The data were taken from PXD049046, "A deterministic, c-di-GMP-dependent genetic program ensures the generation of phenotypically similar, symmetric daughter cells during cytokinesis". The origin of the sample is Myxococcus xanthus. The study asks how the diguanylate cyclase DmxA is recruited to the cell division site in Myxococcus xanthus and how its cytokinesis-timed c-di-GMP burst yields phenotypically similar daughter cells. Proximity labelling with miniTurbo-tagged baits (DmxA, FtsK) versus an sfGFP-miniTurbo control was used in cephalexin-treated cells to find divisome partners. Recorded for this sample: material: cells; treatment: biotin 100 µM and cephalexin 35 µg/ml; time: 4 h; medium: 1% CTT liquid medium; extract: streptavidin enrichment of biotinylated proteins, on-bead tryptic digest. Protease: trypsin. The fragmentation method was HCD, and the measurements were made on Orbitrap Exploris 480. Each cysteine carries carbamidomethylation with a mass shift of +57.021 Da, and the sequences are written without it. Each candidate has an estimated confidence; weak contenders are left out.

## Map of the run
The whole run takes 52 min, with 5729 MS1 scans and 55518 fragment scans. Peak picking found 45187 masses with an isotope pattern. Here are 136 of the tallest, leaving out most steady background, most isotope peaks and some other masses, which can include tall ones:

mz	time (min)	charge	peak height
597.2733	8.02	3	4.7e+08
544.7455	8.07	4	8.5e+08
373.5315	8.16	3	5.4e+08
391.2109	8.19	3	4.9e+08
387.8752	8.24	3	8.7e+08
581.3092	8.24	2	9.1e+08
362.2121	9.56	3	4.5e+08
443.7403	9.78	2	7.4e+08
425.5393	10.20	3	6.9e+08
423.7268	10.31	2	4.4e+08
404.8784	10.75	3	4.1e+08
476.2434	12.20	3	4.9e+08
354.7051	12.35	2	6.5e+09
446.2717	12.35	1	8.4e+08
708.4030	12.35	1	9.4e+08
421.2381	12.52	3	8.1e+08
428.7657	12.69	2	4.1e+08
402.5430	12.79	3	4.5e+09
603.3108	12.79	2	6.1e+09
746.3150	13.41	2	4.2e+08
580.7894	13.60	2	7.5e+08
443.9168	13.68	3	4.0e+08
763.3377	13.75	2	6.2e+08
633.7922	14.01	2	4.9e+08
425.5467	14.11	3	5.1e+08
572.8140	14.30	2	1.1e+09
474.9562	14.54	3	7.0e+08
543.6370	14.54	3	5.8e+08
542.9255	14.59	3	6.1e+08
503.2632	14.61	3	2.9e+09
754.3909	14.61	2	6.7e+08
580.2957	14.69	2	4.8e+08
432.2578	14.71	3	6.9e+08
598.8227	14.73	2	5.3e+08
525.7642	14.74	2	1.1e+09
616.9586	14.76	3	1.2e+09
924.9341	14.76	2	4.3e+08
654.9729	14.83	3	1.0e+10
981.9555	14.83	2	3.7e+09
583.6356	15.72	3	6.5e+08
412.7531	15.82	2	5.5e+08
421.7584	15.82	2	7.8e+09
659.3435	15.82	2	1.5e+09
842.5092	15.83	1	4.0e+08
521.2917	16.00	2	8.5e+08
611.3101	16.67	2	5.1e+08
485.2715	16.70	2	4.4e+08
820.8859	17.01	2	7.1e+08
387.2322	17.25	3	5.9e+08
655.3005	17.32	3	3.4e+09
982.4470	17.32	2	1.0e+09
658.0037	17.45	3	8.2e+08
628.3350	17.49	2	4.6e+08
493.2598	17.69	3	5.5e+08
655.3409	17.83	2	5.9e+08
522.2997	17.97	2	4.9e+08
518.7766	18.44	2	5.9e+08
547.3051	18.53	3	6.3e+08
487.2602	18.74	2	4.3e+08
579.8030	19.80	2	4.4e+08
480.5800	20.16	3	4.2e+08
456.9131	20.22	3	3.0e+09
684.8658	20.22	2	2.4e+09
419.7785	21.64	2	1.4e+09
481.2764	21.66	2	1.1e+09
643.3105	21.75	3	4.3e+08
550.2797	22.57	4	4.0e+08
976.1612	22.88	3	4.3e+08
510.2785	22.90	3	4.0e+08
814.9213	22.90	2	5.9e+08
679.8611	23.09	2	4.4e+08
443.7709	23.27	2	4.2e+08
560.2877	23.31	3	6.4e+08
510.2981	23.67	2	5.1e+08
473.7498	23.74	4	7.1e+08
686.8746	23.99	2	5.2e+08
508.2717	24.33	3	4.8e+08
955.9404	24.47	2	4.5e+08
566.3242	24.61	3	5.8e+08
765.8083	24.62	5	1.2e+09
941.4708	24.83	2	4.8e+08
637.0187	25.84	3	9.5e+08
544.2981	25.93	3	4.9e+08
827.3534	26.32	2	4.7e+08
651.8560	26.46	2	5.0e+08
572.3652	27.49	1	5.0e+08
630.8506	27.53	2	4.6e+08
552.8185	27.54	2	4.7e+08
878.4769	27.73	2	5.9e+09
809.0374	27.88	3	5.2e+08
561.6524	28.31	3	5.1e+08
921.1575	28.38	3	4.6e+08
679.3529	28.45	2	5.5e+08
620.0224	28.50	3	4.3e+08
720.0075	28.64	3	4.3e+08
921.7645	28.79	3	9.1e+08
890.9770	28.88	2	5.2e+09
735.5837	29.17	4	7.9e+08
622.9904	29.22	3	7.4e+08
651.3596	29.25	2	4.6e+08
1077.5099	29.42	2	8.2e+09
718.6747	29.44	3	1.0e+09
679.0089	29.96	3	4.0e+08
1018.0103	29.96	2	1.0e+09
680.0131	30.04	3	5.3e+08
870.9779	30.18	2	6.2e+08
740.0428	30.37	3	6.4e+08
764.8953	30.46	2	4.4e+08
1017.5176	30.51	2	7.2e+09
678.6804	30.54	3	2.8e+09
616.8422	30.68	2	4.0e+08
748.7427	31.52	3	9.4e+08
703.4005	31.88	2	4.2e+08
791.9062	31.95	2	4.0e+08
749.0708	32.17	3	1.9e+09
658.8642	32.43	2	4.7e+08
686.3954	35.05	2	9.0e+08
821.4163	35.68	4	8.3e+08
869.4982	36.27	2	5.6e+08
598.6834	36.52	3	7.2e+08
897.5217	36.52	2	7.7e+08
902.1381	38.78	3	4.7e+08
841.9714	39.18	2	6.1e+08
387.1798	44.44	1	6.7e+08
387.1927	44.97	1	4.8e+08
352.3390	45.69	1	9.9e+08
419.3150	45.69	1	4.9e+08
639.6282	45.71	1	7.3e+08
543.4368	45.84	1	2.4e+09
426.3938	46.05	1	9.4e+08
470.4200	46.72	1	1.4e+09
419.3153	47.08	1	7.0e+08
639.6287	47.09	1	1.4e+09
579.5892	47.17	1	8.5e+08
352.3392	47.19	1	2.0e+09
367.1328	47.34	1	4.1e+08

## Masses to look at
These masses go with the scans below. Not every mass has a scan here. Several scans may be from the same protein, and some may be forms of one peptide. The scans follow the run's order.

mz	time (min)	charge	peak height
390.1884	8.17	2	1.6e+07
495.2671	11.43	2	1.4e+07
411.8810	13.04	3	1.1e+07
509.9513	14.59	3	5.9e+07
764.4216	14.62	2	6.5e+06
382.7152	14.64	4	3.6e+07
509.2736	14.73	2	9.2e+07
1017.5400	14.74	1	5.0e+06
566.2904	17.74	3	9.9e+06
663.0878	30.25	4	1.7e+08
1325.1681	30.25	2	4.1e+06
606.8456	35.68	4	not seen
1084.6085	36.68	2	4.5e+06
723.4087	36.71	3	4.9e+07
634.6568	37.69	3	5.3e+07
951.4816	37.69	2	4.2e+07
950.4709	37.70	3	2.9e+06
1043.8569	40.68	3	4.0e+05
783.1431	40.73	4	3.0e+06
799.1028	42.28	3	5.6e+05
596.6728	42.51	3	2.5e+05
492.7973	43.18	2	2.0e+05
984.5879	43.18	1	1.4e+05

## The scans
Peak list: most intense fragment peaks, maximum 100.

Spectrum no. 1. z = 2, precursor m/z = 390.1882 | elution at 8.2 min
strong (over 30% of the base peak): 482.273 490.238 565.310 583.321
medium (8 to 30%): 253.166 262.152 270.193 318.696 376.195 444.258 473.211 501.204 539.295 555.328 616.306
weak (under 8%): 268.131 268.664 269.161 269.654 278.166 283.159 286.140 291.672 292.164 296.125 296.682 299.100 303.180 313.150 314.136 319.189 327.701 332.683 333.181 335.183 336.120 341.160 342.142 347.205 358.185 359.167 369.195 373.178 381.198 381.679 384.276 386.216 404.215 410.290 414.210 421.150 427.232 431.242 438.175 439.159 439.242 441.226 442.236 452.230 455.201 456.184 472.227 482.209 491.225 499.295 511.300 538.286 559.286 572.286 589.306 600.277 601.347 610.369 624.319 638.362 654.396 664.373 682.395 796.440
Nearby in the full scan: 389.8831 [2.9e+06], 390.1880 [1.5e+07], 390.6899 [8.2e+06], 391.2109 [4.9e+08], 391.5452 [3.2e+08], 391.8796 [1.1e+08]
Match: YGDPATR
Reliability: probable
Protein: HEAT repeat domain-containing protein (Q8KRC8)
Assigned peaks: 336.120: b3; 347.205: y3; 381.679: prec-NH3++; 427.232: y4-NH3; 444.258: y4; 559.286: y5; 616.306: y6

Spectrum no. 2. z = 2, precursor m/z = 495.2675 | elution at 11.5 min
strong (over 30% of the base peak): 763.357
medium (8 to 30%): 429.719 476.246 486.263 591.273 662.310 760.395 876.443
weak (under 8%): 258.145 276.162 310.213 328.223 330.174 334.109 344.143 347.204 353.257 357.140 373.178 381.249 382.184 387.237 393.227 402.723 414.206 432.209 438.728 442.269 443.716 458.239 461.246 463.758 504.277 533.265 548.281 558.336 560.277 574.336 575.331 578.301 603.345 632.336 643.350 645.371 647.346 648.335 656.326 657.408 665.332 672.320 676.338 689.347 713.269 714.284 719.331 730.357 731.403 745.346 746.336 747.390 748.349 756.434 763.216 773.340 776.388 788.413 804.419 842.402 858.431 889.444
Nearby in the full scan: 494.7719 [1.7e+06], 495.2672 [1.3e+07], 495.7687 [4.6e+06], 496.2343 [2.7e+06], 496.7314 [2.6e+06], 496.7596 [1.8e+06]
Match: LLTADETAR
Reliability: confident
Protein: HEAT repeat domain-containing protein (Q8KRC8)
Assigned peaks: 310.213: b3-H2O; 328.223: b3; 330.174: y3-NH3; 347.204: y3; 373.178: y7-H2O++; 381.249: b4-H2O; 382.184: y7++; 429.719: y8-H2O++; 438.728: y8++; 458.239: y4-H2O; 476.246: y4; 486.263: prec-H2O++; 591.273: y5; 662.310: y6; 745.346: y7-H2O; 746.336: y7-NH3; 763.357: y7; 858.431: y8-H2O; 876.443: y8
Likely co-fragmented peptide: VEDALNATR [z=2] - 344.143: b3; 461.246: y4; 645.371: y6; 760.395: y7

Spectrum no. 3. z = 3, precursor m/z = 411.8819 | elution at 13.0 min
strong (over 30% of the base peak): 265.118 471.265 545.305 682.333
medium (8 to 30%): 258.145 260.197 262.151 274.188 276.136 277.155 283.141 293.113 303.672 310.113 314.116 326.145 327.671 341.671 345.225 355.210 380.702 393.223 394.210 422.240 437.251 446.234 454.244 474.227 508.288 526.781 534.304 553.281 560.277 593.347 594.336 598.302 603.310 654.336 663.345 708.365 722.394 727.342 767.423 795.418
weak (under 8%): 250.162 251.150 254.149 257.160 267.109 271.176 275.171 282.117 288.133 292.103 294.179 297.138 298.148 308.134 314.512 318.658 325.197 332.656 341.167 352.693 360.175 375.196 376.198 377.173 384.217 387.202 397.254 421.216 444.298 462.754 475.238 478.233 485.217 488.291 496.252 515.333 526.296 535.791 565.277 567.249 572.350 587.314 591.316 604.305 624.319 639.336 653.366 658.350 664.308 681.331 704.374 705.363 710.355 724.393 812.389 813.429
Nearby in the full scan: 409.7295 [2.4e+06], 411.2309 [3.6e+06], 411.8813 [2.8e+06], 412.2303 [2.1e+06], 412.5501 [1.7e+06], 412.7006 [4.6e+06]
Match: YEPAREPMLK
Reliability: probable
Protein: HEAT repeat domain-containing protein (Q8KRC8)
Assigned peaks: 260.197: y2; 265.118: a2; 293.113: b2; 314.512: y8+++; 325.197: internal PAR; 454.244: internal EPAR; 462.754: y8-NH3++; 471.265: y8++; 488.291: y4; 526.781: y9-H2O++; 535.791: y9++; 682.333: internal PAREPM
Likely co-fragmented peptide: KHETNAMFQK [z=3] - 275.171: y2; 422.240: y3; 496.252: b4; 553.281: y4; 624.319: y5; 681.331: b6

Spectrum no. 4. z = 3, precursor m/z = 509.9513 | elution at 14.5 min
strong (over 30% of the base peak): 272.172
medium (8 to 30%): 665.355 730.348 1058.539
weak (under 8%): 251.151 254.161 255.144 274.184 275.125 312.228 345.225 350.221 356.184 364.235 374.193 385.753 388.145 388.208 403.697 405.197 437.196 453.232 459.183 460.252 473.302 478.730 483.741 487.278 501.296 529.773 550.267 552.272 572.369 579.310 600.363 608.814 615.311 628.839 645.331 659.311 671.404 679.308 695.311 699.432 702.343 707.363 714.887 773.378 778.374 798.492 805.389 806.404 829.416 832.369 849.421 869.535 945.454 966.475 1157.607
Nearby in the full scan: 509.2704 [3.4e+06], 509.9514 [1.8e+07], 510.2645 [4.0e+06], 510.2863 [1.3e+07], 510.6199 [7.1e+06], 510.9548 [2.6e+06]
Match: VVLLHHVAGSQDPR
Reliability: confident
Protein: HEAT repeat domain-containing protein (Q8KRC8)
Assigned peaks: 251.151: internal LH; 254.161: y2-H2O; 255.144: y2-NH3; 272.172: y2; 275.125: internal HH; 312.228: b3; 350.221: b6++; 364.235: internal LLH; 374.193: internal HHV; 388.145: internal GSQD; 388.208: internal LHH; 483.741: y9++; 487.278: internal LHHV; 501.296: internal LLHH; 552.272: y10++; 608.814: y11++; 628.839: b12++; 659.311: y6; 665.355: y12++; 699.432: b6; 714.887: y13++; 730.348: y7; 798.492: b7; 829.416: y8; 869.535: b8; 966.475: y9

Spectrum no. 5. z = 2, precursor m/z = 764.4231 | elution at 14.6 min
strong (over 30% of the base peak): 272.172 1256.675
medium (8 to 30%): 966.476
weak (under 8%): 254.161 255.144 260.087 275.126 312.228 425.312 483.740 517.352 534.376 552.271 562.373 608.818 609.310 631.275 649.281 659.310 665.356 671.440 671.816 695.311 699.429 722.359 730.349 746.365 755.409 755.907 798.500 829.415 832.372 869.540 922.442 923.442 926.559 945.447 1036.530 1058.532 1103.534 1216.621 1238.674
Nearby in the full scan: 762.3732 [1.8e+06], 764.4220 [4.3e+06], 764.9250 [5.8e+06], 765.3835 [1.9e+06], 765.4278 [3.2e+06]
Same neutral mass as scan 4, in a different charge state and at about the same time. Recurring here: scan 4's y6, y7, y8, y9, y9++, y10++, y11++ and y12++.
Match: VVLLHHVAGSQDPR
Reliability: confident
Protein: HEAT repeat domain-containing protein (Q8KRC8)
Assigned peaks: 254.161: y2-H2O; 255.144: y2-NH3; 272.172: y2; 275.126: internal HH; 312.228: b3; 425.312: b4; 483.740: y9++; 534.376: a5; 552.271: y10++; 562.373: b5; 608.818: y11++; 659.310: y6; 665.356: y12++; 671.440: a6; 699.429: b6; 730.349: y7; 755.907: prec-NH3++; 798.500: b7; 829.415: y8; 869.540: b8; 926.559: b9; 966.476: y9; 1103.534: y10; 1216.621: y11; 1238.674: b12-H2O; 1256.675: b12

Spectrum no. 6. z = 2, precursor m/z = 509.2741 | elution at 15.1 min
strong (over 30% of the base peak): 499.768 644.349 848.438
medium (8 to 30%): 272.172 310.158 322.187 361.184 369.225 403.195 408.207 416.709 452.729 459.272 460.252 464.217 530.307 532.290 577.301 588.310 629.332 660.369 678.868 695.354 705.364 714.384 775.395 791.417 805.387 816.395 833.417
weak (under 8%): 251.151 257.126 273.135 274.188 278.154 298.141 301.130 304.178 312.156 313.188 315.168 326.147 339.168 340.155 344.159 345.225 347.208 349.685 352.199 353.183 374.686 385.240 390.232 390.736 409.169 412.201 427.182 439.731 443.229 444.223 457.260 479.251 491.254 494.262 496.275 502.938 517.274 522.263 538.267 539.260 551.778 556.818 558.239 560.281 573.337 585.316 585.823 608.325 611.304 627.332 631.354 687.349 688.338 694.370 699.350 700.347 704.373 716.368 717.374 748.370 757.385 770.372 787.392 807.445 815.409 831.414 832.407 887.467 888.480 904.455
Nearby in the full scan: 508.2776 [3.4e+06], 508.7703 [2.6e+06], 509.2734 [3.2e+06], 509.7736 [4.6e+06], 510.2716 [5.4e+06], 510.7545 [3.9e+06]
Match: AIQQLGEMK
Reliability: probable
Protein: HEAT repeat domain-containing protein (Q8KRC8)
Assigned peaks: 278.154: y2; 313.188: b3; 353.183: y6++; 408.207: y7-H2O++; 464.217: y4; 560.281: y5-NH3; 577.301: y5; 687.349: y6-H2O; 688.338: y6-NH3; 705.364: y6; 815.409: y7-H2O; 816.395: y7-NH3; 833.417: y7
Likely co-fragmented peptide: AVGFNANAVR [z=2] - 274.188: y2; 345.225: y3; 530.307: y5; 644.349: y6; 791.417: y7; 848.438: y8

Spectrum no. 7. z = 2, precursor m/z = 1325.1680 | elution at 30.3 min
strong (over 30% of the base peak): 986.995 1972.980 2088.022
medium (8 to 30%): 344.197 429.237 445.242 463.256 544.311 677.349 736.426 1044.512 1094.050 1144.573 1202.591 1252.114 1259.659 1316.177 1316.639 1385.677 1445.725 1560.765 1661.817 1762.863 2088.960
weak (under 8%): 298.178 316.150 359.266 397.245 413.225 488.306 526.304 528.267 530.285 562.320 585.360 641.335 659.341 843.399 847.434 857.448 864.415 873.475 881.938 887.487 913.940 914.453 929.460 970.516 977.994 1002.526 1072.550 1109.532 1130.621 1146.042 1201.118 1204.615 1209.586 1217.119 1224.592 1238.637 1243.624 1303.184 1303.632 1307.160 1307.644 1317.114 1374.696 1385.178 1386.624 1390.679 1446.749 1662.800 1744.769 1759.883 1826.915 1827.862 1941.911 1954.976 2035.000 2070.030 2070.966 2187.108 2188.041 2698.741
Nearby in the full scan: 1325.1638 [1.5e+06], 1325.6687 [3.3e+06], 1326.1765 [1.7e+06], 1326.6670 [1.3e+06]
Match: FTITVDPLTTDADEKEHTFELVK
Reliability: possible
Other contenders: FTLTVDPLTTDADEKEHTFELVK (possible)
Protein: HEAT repeat domain-containing protein (Q8KRC8)
Assigned peaks for the first candidate: 316.150: internal TVD; 344.197: b3-H2O; 359.266: y3; 429.237: internal ITVD; 445.242: b4-H2O; 463.256: b4; 488.306: y4; 528.267: internal PLTTD; 544.311: b5-H2O; 562.320: b5; 659.341: b6-H2O; 677.349: b6; 736.426: y6; 873.475: y7; 881.938: y15++; 887.487: b8; 929.460: y16-H2O++; 970.516: b9-H2O; 977.994: y17-H2O++; 986.995: y17++; 1002.526: y8; 1044.512: y18++; 1094.050: y19++; 1130.621: y9; 1144.573: y20++; 1146.042: b20++; 1201.118: y21++; 1202.591: b21++; 1204.615: b11; 1243.624: b22-NH3++; 1252.114: b22++; 1259.659: y10; 1316.177: prec-H2O++; 1316.639: prec-NH3++; 1374.696: y11; 1390.679: b13; 1445.725: y12; 1560.765: y13; 1661.817: y14; 1762.863: y15; 1954.976: y17-H2O; 1972.980: y17; 2070.030: y18-H2O; 2070.966: y18-NH3; 2088.022: y18; 2187.108: y19

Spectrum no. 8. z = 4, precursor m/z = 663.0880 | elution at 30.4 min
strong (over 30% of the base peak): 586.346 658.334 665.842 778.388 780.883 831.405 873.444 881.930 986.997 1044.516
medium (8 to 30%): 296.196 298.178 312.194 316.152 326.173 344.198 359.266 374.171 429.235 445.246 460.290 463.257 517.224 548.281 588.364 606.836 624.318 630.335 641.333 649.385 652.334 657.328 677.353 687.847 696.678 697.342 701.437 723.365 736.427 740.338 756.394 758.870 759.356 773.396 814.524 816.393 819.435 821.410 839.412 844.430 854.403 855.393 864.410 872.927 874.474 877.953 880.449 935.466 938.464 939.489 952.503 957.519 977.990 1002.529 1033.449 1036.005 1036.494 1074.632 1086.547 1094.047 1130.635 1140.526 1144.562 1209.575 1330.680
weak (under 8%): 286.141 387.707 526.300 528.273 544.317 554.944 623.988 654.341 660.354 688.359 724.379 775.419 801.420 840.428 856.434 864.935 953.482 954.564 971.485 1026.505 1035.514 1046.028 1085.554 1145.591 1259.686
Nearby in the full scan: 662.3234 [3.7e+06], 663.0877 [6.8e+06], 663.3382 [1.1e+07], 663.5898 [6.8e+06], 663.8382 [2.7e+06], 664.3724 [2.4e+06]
Match: FTITVDPLTTDADEKEHTFELVK
Reliability: possible
Other contenders: FTLTVDPLTTDADEKEHTFELVK (possible)
Protein: HEAT repeat domain-containing protein (Q8KRC8)
Assigned peaks for the first candidate: 312.194: internal PLT; 316.152: internal TVD; 326.173: internal DPL; 344.198: b3-H2O; 359.266: y3; 429.235: internal ITVD; 445.246: b4-H2O; 463.257: b4; 544.317: b5-H2O; 630.335: y10++; 658.334: y17+++; 677.353: b6; 687.847: y11++; 696.678: y18+++; 723.365: y12++; 736.427: y6; 756.394: b7-H2O; 780.883: y13++; 831.405: y14++; 872.927: y15-H2O++; 881.930: y15++; 938.464: y16++; 977.990: y17-H2O++; 986.997: y17++; 1002.529: y8; 1035.514: y18-H2O++; 1036.005: y18-NH3++; 1044.516: y18++; 1094.047: y19++; 1130.635: y9; 1144.562: y20++

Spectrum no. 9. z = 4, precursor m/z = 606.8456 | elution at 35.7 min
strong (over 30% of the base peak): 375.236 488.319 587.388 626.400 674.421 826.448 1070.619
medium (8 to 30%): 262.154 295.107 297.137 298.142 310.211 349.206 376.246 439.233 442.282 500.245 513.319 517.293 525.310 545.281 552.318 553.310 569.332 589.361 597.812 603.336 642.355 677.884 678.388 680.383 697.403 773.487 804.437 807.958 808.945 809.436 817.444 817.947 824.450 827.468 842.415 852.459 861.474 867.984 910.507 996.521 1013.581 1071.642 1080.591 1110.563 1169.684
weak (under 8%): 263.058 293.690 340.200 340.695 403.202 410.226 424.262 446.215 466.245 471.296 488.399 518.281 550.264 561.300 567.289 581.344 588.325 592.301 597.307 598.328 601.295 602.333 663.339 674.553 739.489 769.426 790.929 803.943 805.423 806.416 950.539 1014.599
Match: QKAIQQLGEMKVPEAVSVLLSR
Reliability: confident
Protein: HEAT repeat domain-containing protein (Q8KRC8)
Assigned peaks: 262.154: y2; 298.142: internal PEA; 340.200: b6-H2O++; 340.695: b6-NH3++; 349.206: b6++; 375.236: y3; 424.262: b4-NH3; 471.296: y4-NH3; 488.319: y4; 552.318: b5-NH3; 569.332: b5; 587.388: y5; 602.333: prec-H2O++++; 674.421: y6; 677.884: b12++; 678.388: b12++ 13C; 680.383: b6-NH3; 697.403: b6; 773.487: y7; 790.929: b14++; 807.958: y15++; 817.444: b15-H2O++; 817.947: b15-NH3++; 826.448: b15++; 910.507: b17-H2O++; 1070.619: y10; 1110.563: b10-NH3; 1169.684: y11

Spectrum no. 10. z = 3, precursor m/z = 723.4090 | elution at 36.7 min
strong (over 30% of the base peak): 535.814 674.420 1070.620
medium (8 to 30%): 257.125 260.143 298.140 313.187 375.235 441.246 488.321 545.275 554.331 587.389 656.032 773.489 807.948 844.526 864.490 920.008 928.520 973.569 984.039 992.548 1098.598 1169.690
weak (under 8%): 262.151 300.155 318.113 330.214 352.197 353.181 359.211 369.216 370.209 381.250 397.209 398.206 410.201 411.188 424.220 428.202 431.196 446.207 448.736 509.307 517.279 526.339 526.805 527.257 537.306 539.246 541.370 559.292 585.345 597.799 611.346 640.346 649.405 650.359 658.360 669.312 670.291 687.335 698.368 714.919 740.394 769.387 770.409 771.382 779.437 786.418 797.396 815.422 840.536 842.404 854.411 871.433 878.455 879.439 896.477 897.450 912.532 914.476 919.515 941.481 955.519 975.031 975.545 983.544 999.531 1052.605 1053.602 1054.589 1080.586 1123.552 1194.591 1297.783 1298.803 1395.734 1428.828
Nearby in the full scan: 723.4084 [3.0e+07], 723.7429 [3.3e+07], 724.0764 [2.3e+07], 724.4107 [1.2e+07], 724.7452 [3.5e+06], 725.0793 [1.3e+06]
Relative to scan 9, this peptide measures about 256.15 Da lighter. Recurring here: that scan's y3, y4, y5, y6, y7, y10, y11 and y15++. Moved by the same mass, divided by the ion's charge: that scan's b5 to 313.187 (b3 here), b6 to 441.246 (b4 here), b15++ to 698.368 (b13++ here).
Match: AIQQLGEMKVPEAVSVLLSR
Reliability: confident
Protein: HEAT repeat domain-containing protein (Q8KRC8)
Assigned peaks: 257.125: internal QQ; 260.143: internal MK; 262.151: y2; 298.140: internal PEA; 300.155: internal LGE; 313.187: b3; 318.113: internal GEM; 359.211: internal MKV; 370.209: internal IQQ; 375.235: y3; 397.209: internal VPEA; 424.220: b4-NH3; 431.196: internal LGEM; 441.246: b4; 446.207: internal GEMK; 488.321: y4; 526.339: a5; 526.805: y10-H2O++; 535.814: y10++; 537.306: b5-NH3; 554.331: b5; 585.345: y11++; 587.389: y5; 611.346: b6; 674.420: y6; 698.368: b13++; 714.919: y13++; 740.394: b7; 773.489: y7; 779.437: y14++; 807.948: y15++; 844.526: y8; 854.411: b8-NH3; 864.490: y16++; 871.433: b8; 919.515: y17-H2O++; 920.008: y17-NH3++; 928.520: y17++; 973.569: y9; 983.544: y18-H2O++; 984.039: y18-NH3++; 992.548: y18++; 999.531: b9; 1052.605: y10-H2O; 1053.602: y10-NH3; 1070.620: y10; 1080.586: b10-H2O; 1098.598: b10; 1169.690: y11; 1297.783: y12; 1395.734: b13; 1428.828: y13

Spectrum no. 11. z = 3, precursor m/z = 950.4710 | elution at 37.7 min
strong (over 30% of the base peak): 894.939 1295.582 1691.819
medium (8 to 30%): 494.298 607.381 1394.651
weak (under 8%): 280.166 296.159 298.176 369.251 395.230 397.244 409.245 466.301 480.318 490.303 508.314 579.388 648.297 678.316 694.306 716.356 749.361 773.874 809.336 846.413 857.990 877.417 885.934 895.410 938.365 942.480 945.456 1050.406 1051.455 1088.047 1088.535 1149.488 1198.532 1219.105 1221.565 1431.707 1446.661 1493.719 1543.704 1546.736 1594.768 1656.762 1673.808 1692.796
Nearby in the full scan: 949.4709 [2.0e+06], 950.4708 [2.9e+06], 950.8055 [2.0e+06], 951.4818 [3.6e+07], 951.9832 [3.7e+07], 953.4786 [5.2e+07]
Match: HVAGSQDPRIPPTVVPFLEDMSDDVK
Reliability: probable
Protein: HEAT repeat domain-containing protein (Q8KRC8)
Assigned peaks: 280.166: internal PTV-H2O; 296.159: internal PPT; 298.176: internal PTV; 395.230: internal PPTV; 397.244: internal PTVV; 409.245: internal IPPT; 494.298: internal PPTVV; 648.297: y11++; 694.306: y6; 809.336: y7; 846.413: y15++; 885.934: y16-H2O++; 894.939: y16++; 942.480: y17-H2O++; 1051.455: y9; 1198.532: y10; 1295.582: y11; 1394.651: y12; 1493.719: y13; 1594.768: y14; 1673.808: y15-H2O; 1691.819: y15

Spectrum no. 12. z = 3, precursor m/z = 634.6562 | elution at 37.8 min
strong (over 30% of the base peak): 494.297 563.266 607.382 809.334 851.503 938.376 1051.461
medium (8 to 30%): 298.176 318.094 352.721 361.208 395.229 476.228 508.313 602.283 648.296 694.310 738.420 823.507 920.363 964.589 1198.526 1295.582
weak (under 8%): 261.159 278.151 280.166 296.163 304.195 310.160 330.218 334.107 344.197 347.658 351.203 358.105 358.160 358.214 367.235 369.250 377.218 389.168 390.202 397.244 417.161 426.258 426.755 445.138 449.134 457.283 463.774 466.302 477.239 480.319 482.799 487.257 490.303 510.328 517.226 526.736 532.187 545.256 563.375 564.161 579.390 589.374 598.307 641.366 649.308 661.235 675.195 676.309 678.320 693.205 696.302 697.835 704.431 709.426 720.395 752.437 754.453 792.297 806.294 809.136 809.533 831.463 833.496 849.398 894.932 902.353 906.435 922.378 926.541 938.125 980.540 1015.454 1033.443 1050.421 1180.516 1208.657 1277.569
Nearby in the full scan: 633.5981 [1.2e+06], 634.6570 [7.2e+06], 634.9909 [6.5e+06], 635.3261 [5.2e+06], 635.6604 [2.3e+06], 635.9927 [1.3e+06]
Relative to scan 11, this peptide measures about 947.44 Da lighter. Shared peaks include that scan's y6, y7, y9, y10, y11, y11++ and y16++.
Match: IPPTVVPFLEDMSDDVK
Reliability: confident
Protein: HEAT repeat domain-containing protein (Q8KRC8)
Assigned peaks: 261.159: internal FL; 278.151: internal PPT-H2O; 280.166: internal PTV-H2O; 296.163: internal PPT; 298.176: internal PTV; 318.094: internal SDD; 334.107: internal DMS; 344.197: internal VPF; 347.658: y6++; 358.160: internal LED; 358.214: internal PFL; 361.208: y3; 390.202: internal FLE; 395.229: internal PPTV; 397.244: internal PTVV; 417.161: internal SDDV; 449.134: internal DMSD; 457.283: internal VPFL; 480.319: a5; 487.257: internal PFLE; 490.303: b5-H2O; 494.297: internal PPTVV; 508.313: b5; 517.226: y9-H2O++; 545.256: y5-H2O; 563.266: y5; 579.390: a6; 589.374: b6-H2O; 602.283: internal PFLED; 607.382: b6; 641.366: internal PTVVPF; 648.296: y11++; 694.310: y6; 697.835: y12++; 704.431: b7; 809.334: y7; 823.507: a8; 833.496: b8-H2O; 851.503: b8; 894.932: y16++; 920.363: y8-H2O; 938.376: y8; 964.589: b9; 1033.443: y9-H2O; 1051.461: y9; 1180.516: y10-H2O; 1198.526: y10; 1208.657: b11; 1277.569: y11-H2O; 1295.582: y11

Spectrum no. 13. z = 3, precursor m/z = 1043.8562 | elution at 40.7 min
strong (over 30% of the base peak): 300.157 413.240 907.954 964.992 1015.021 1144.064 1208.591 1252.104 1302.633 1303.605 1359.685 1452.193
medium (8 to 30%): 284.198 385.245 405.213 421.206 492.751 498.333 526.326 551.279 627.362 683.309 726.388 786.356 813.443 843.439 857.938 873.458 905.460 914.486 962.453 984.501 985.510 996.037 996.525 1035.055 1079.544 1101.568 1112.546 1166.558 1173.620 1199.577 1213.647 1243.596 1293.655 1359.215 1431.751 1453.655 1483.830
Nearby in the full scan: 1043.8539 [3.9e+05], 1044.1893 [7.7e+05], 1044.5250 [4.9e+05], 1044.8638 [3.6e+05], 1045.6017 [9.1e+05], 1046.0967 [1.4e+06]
Match: LLGELTSEEETITACVSALQHLSAHYTR
Reliability: probable
Protein: HEAT repeat domain-containing protein (Q8KRC8)
Assigned peaks: 284.198: b3; 300.157: internal LGE; 385.245: a4; 413.240: b4; 492.751: y8++; 498.333: a5; 526.326: b5; 627.362: b6; 843.439: b8; 907.954: y16++; 984.501: y8; 1015.021: y18++; 1079.544: y19++; 1112.546: y9; 1144.064: y20++; 1199.577: y21-H2O++; 1208.591: y21++; 1243.596: y22-NH3++; 1252.104: y22++; 1302.633: y23++; 1452.193: y26++

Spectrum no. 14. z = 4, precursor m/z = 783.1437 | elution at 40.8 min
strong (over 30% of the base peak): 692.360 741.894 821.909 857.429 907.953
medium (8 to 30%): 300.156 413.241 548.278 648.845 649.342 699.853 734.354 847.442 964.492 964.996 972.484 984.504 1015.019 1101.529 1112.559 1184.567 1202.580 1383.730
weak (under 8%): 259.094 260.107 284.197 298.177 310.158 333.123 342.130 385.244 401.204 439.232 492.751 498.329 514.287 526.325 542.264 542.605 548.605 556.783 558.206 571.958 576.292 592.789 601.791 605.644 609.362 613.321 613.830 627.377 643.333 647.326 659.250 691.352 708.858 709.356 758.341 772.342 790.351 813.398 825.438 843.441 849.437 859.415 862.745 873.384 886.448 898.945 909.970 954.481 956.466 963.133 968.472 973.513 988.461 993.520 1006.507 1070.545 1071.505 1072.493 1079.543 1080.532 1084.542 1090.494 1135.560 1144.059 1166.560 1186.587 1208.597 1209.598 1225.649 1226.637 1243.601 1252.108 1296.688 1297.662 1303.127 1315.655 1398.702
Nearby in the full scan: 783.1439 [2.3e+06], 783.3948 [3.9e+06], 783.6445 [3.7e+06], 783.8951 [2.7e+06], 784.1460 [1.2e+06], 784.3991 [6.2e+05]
Same neutral mass as scan 13, at another charge and at about the same time. Recurring here: that scan's y8++, y9, y16++, y18++, y19++, y20++, y21++ and y22++.
Match: LLGELTSEEETITACVSALQHLSAHYTR
Reliability: confident
Protein: HEAT repeat domain-containing protein (Q8KRC8)
Assigned peaks: 259.094: internal EE; 260.107: internal CV; 284.197: b3; 300.156: internal LGE; 333.123: internal TAC; 385.244: a4; 401.204: internal GELT; 413.241: b4; 439.232: y3; 492.751: y8++; 498.329: a5; 526.325: b5; 548.278: y14+++; 556.783: y9++; 571.958: y15+++; 576.292: y4; 605.644: y16+++; 609.362: b6-H2O; 613.321: y10++; 627.377: b6; 643.333: y17+++; 647.326: y5; 648.845: y11++; 649.342: y11++ 13C; 692.360: y12++; 734.354: y6; 741.894: y13++; 813.398: y14-NH3++; 821.909: y14++; 825.438: b8-H2O; 843.441: b8; 847.442: y7; 857.429: y15++; 898.945: y16-H2O++; 907.953: y16++; 954.481: b9-H2O; 964.492: y17++; 964.996: y17++ 13C; 968.472: y26+++; 972.484: b9; 984.504: y8; 1006.507: y18-NH3++; 1015.019: y18++; 1070.545: y19-H2O++; 1079.543: y19++; 1101.529: b10; 1112.559: y9; 1135.560: y20-NH3++; 1144.059: y20++; 1184.567: b11-H2O; 1202.580: b11; 1208.597: y21++; 1225.649: y10; 1243.601: y22-NH3++; 1252.108: y22++; 1296.688: y11; 1297.662: b12-H2O; 1315.655: b12; 1383.730: y12; 1398.702: b13-H2O

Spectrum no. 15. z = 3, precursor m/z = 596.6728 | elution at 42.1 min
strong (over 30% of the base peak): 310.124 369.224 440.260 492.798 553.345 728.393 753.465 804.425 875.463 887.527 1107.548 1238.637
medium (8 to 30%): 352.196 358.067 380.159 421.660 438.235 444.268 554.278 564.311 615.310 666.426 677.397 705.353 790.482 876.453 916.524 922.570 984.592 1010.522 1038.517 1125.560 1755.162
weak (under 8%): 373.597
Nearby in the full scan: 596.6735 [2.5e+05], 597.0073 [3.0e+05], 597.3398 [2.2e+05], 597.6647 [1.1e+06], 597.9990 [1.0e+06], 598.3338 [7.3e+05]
Match: SFGKDVAVPPILEFLR
Reliability: probable
Protein: HEAT repeat domain-containing protein (Q8KRC8)
Assigned peaks: 444.268: y7++; 492.798: y8++; 564.311: y4; 677.397: y5; 705.353: b7; 790.482: y6; 804.425: b8; 887.527: y7; 984.592: y8
Likely co-fragmented peptide: RTVEELFYSLLAPPR [z=3] - 369.224: y3; 440.260: y4; 553.345: y5; 615.310: b5; 666.426: y6; 728.393: b6; 753.465: y7; 875.463: b7; 916.524: y8; 1038.517: b8; 1125.560: b9; 1238.637: b10

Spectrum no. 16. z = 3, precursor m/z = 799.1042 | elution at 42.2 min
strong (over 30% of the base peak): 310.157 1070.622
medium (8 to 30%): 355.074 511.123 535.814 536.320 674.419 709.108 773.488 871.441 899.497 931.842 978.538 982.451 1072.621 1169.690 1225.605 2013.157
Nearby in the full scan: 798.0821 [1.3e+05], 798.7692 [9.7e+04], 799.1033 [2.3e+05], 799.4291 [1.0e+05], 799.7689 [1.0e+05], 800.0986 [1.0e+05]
Match: AIQQLGEMK(+226.08)VPEAVSVLLSR as its M+1 isotope
Reliability: possible
Protein: HEAT repeat domain-containing protein (Q8KRC8), if the peptide is right
Assigned peaks: 535.814: y10++; 536.320: b5-H2O; 674.419: y6; 773.488: y7; 871.441: b8; 1070.622: y10; 1169.690: y11; 1225.605: b9

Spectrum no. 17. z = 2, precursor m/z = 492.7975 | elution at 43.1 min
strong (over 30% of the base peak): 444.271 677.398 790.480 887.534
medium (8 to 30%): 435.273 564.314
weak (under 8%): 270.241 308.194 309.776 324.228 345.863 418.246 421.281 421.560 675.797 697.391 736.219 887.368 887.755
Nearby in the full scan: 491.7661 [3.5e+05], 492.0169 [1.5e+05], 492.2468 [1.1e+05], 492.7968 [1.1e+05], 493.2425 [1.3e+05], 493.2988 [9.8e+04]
Against scan 15, the neutral mass is about 803.42 Da lighter. The peaks in common include that scan's y4, y5, y6, y7 and y7++.
Match: PPILEFLR
Reliability: confident
Protein: HEAT repeat domain-containing protein (Q8KRC8)
Assigned peaks: 308.194: b3; 324.228: internal PIL; 418.246: y3-NH3; 421.281: b4; 435.273: y3; 444.271: y7++; 564.314: y4; 677.398: y5; 697.391: b6; 790.480: y6; 887.534: y7

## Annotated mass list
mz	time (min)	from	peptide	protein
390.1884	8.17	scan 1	YGDPATR	HEAT repeat domain-containing protein (Q8KRC8)
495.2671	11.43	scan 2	LLTADETAR	HEAT repeat domain-containing protein (Q8KRC8)
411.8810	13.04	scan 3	YEPAREPMLK	HEAT repeat domain-containing protein (Q8KRC8)
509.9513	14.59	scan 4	VVLLHHVAGSQDPR	HEAT repeat domain-containing protein (Q8KRC8)
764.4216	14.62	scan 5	VVLLHHVAGSQDPR	HEAT repeat domain-containing protein (Q8KRC8)
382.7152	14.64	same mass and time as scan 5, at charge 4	VVLLHHVAGSQDPR	HEAT repeat domain-containing protein (Q8KRC8)
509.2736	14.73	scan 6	AIQQLGEMK	HEAT repeat domain-containing protein (Q8KRC8)
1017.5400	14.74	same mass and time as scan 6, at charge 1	AIQQLGEMK	HEAT repeat domain-containing protein (Q8KRC8)
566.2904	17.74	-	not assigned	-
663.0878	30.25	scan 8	FTITVDPLTTDADEKEHTFELVK (I or L uncertain)	HEAT repeat domain-containing protein (Q8KRC8)
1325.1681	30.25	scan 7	FTITVDPLTTDADEKEHTFELVK (I or L uncertain)	HEAT repeat domain-containing protein (Q8KRC8)
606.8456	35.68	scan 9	QKAIQQLGEMKVPEAVSVLLSR	HEAT repeat domain-containing protein (Q8KRC8)
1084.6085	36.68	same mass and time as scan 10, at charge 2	AIQQLGEMKVPEAVSVLLSR	HEAT repeat domain-containing protein (Q8KRC8)
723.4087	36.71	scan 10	AIQQLGEMKVPEAVSVLLSR	HEAT repeat domain-containing protein (Q8KRC8)
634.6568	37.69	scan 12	IPPTVVPFLEDMSDDVK	HEAT repeat domain-containing protein (Q8KRC8)
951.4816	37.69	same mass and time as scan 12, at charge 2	IPPTVVPFLEDMSDDVK	HEAT repeat domain-containing protein (Q8KRC8)
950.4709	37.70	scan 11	HVAGSQDPRIPPTVVPFLEDMSDDVK	HEAT repeat domain-containing protein (Q8KRC8)
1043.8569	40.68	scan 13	LLGELTSEEETITACVSALQHLSAHYTR	HEAT repeat domain-containing protein (Q8KRC8)
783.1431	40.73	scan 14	LLGELTSEEETITACVSALQHLSAHYTR	HEAT repeat domain-containing protein (Q8KRC8)
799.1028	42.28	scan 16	AIQQLGEMK(+226.08)VPEAVSVLLSR as its M+1 isotope (only a guess)	HEAT repeat domain-containing protein (Q8KRC8), if the peptide is right
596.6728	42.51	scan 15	SFGKDVAVPPILEFLR	HEAT repeat domain-containing protein (Q8KRC8)
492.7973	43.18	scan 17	PPILEFLR	HEAT repeat domain-containing protein (Q8KRC8)
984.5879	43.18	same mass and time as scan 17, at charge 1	PPILEFLR	HEAT repeat domain-containing protein (Q8KRC8)

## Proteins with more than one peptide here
- Scans 1, 2, 3, 4, 5, 6, 7, 8, 9, 10, 11, 12, 13, 14, 15 and 17: 13 peptides of HEAT repeat domain-containing protein (Q8KRC8). These scans cover residues 27-94, 106-133, 139-169 and 181-199 of its 243 residues. Scan 16 may belong here too.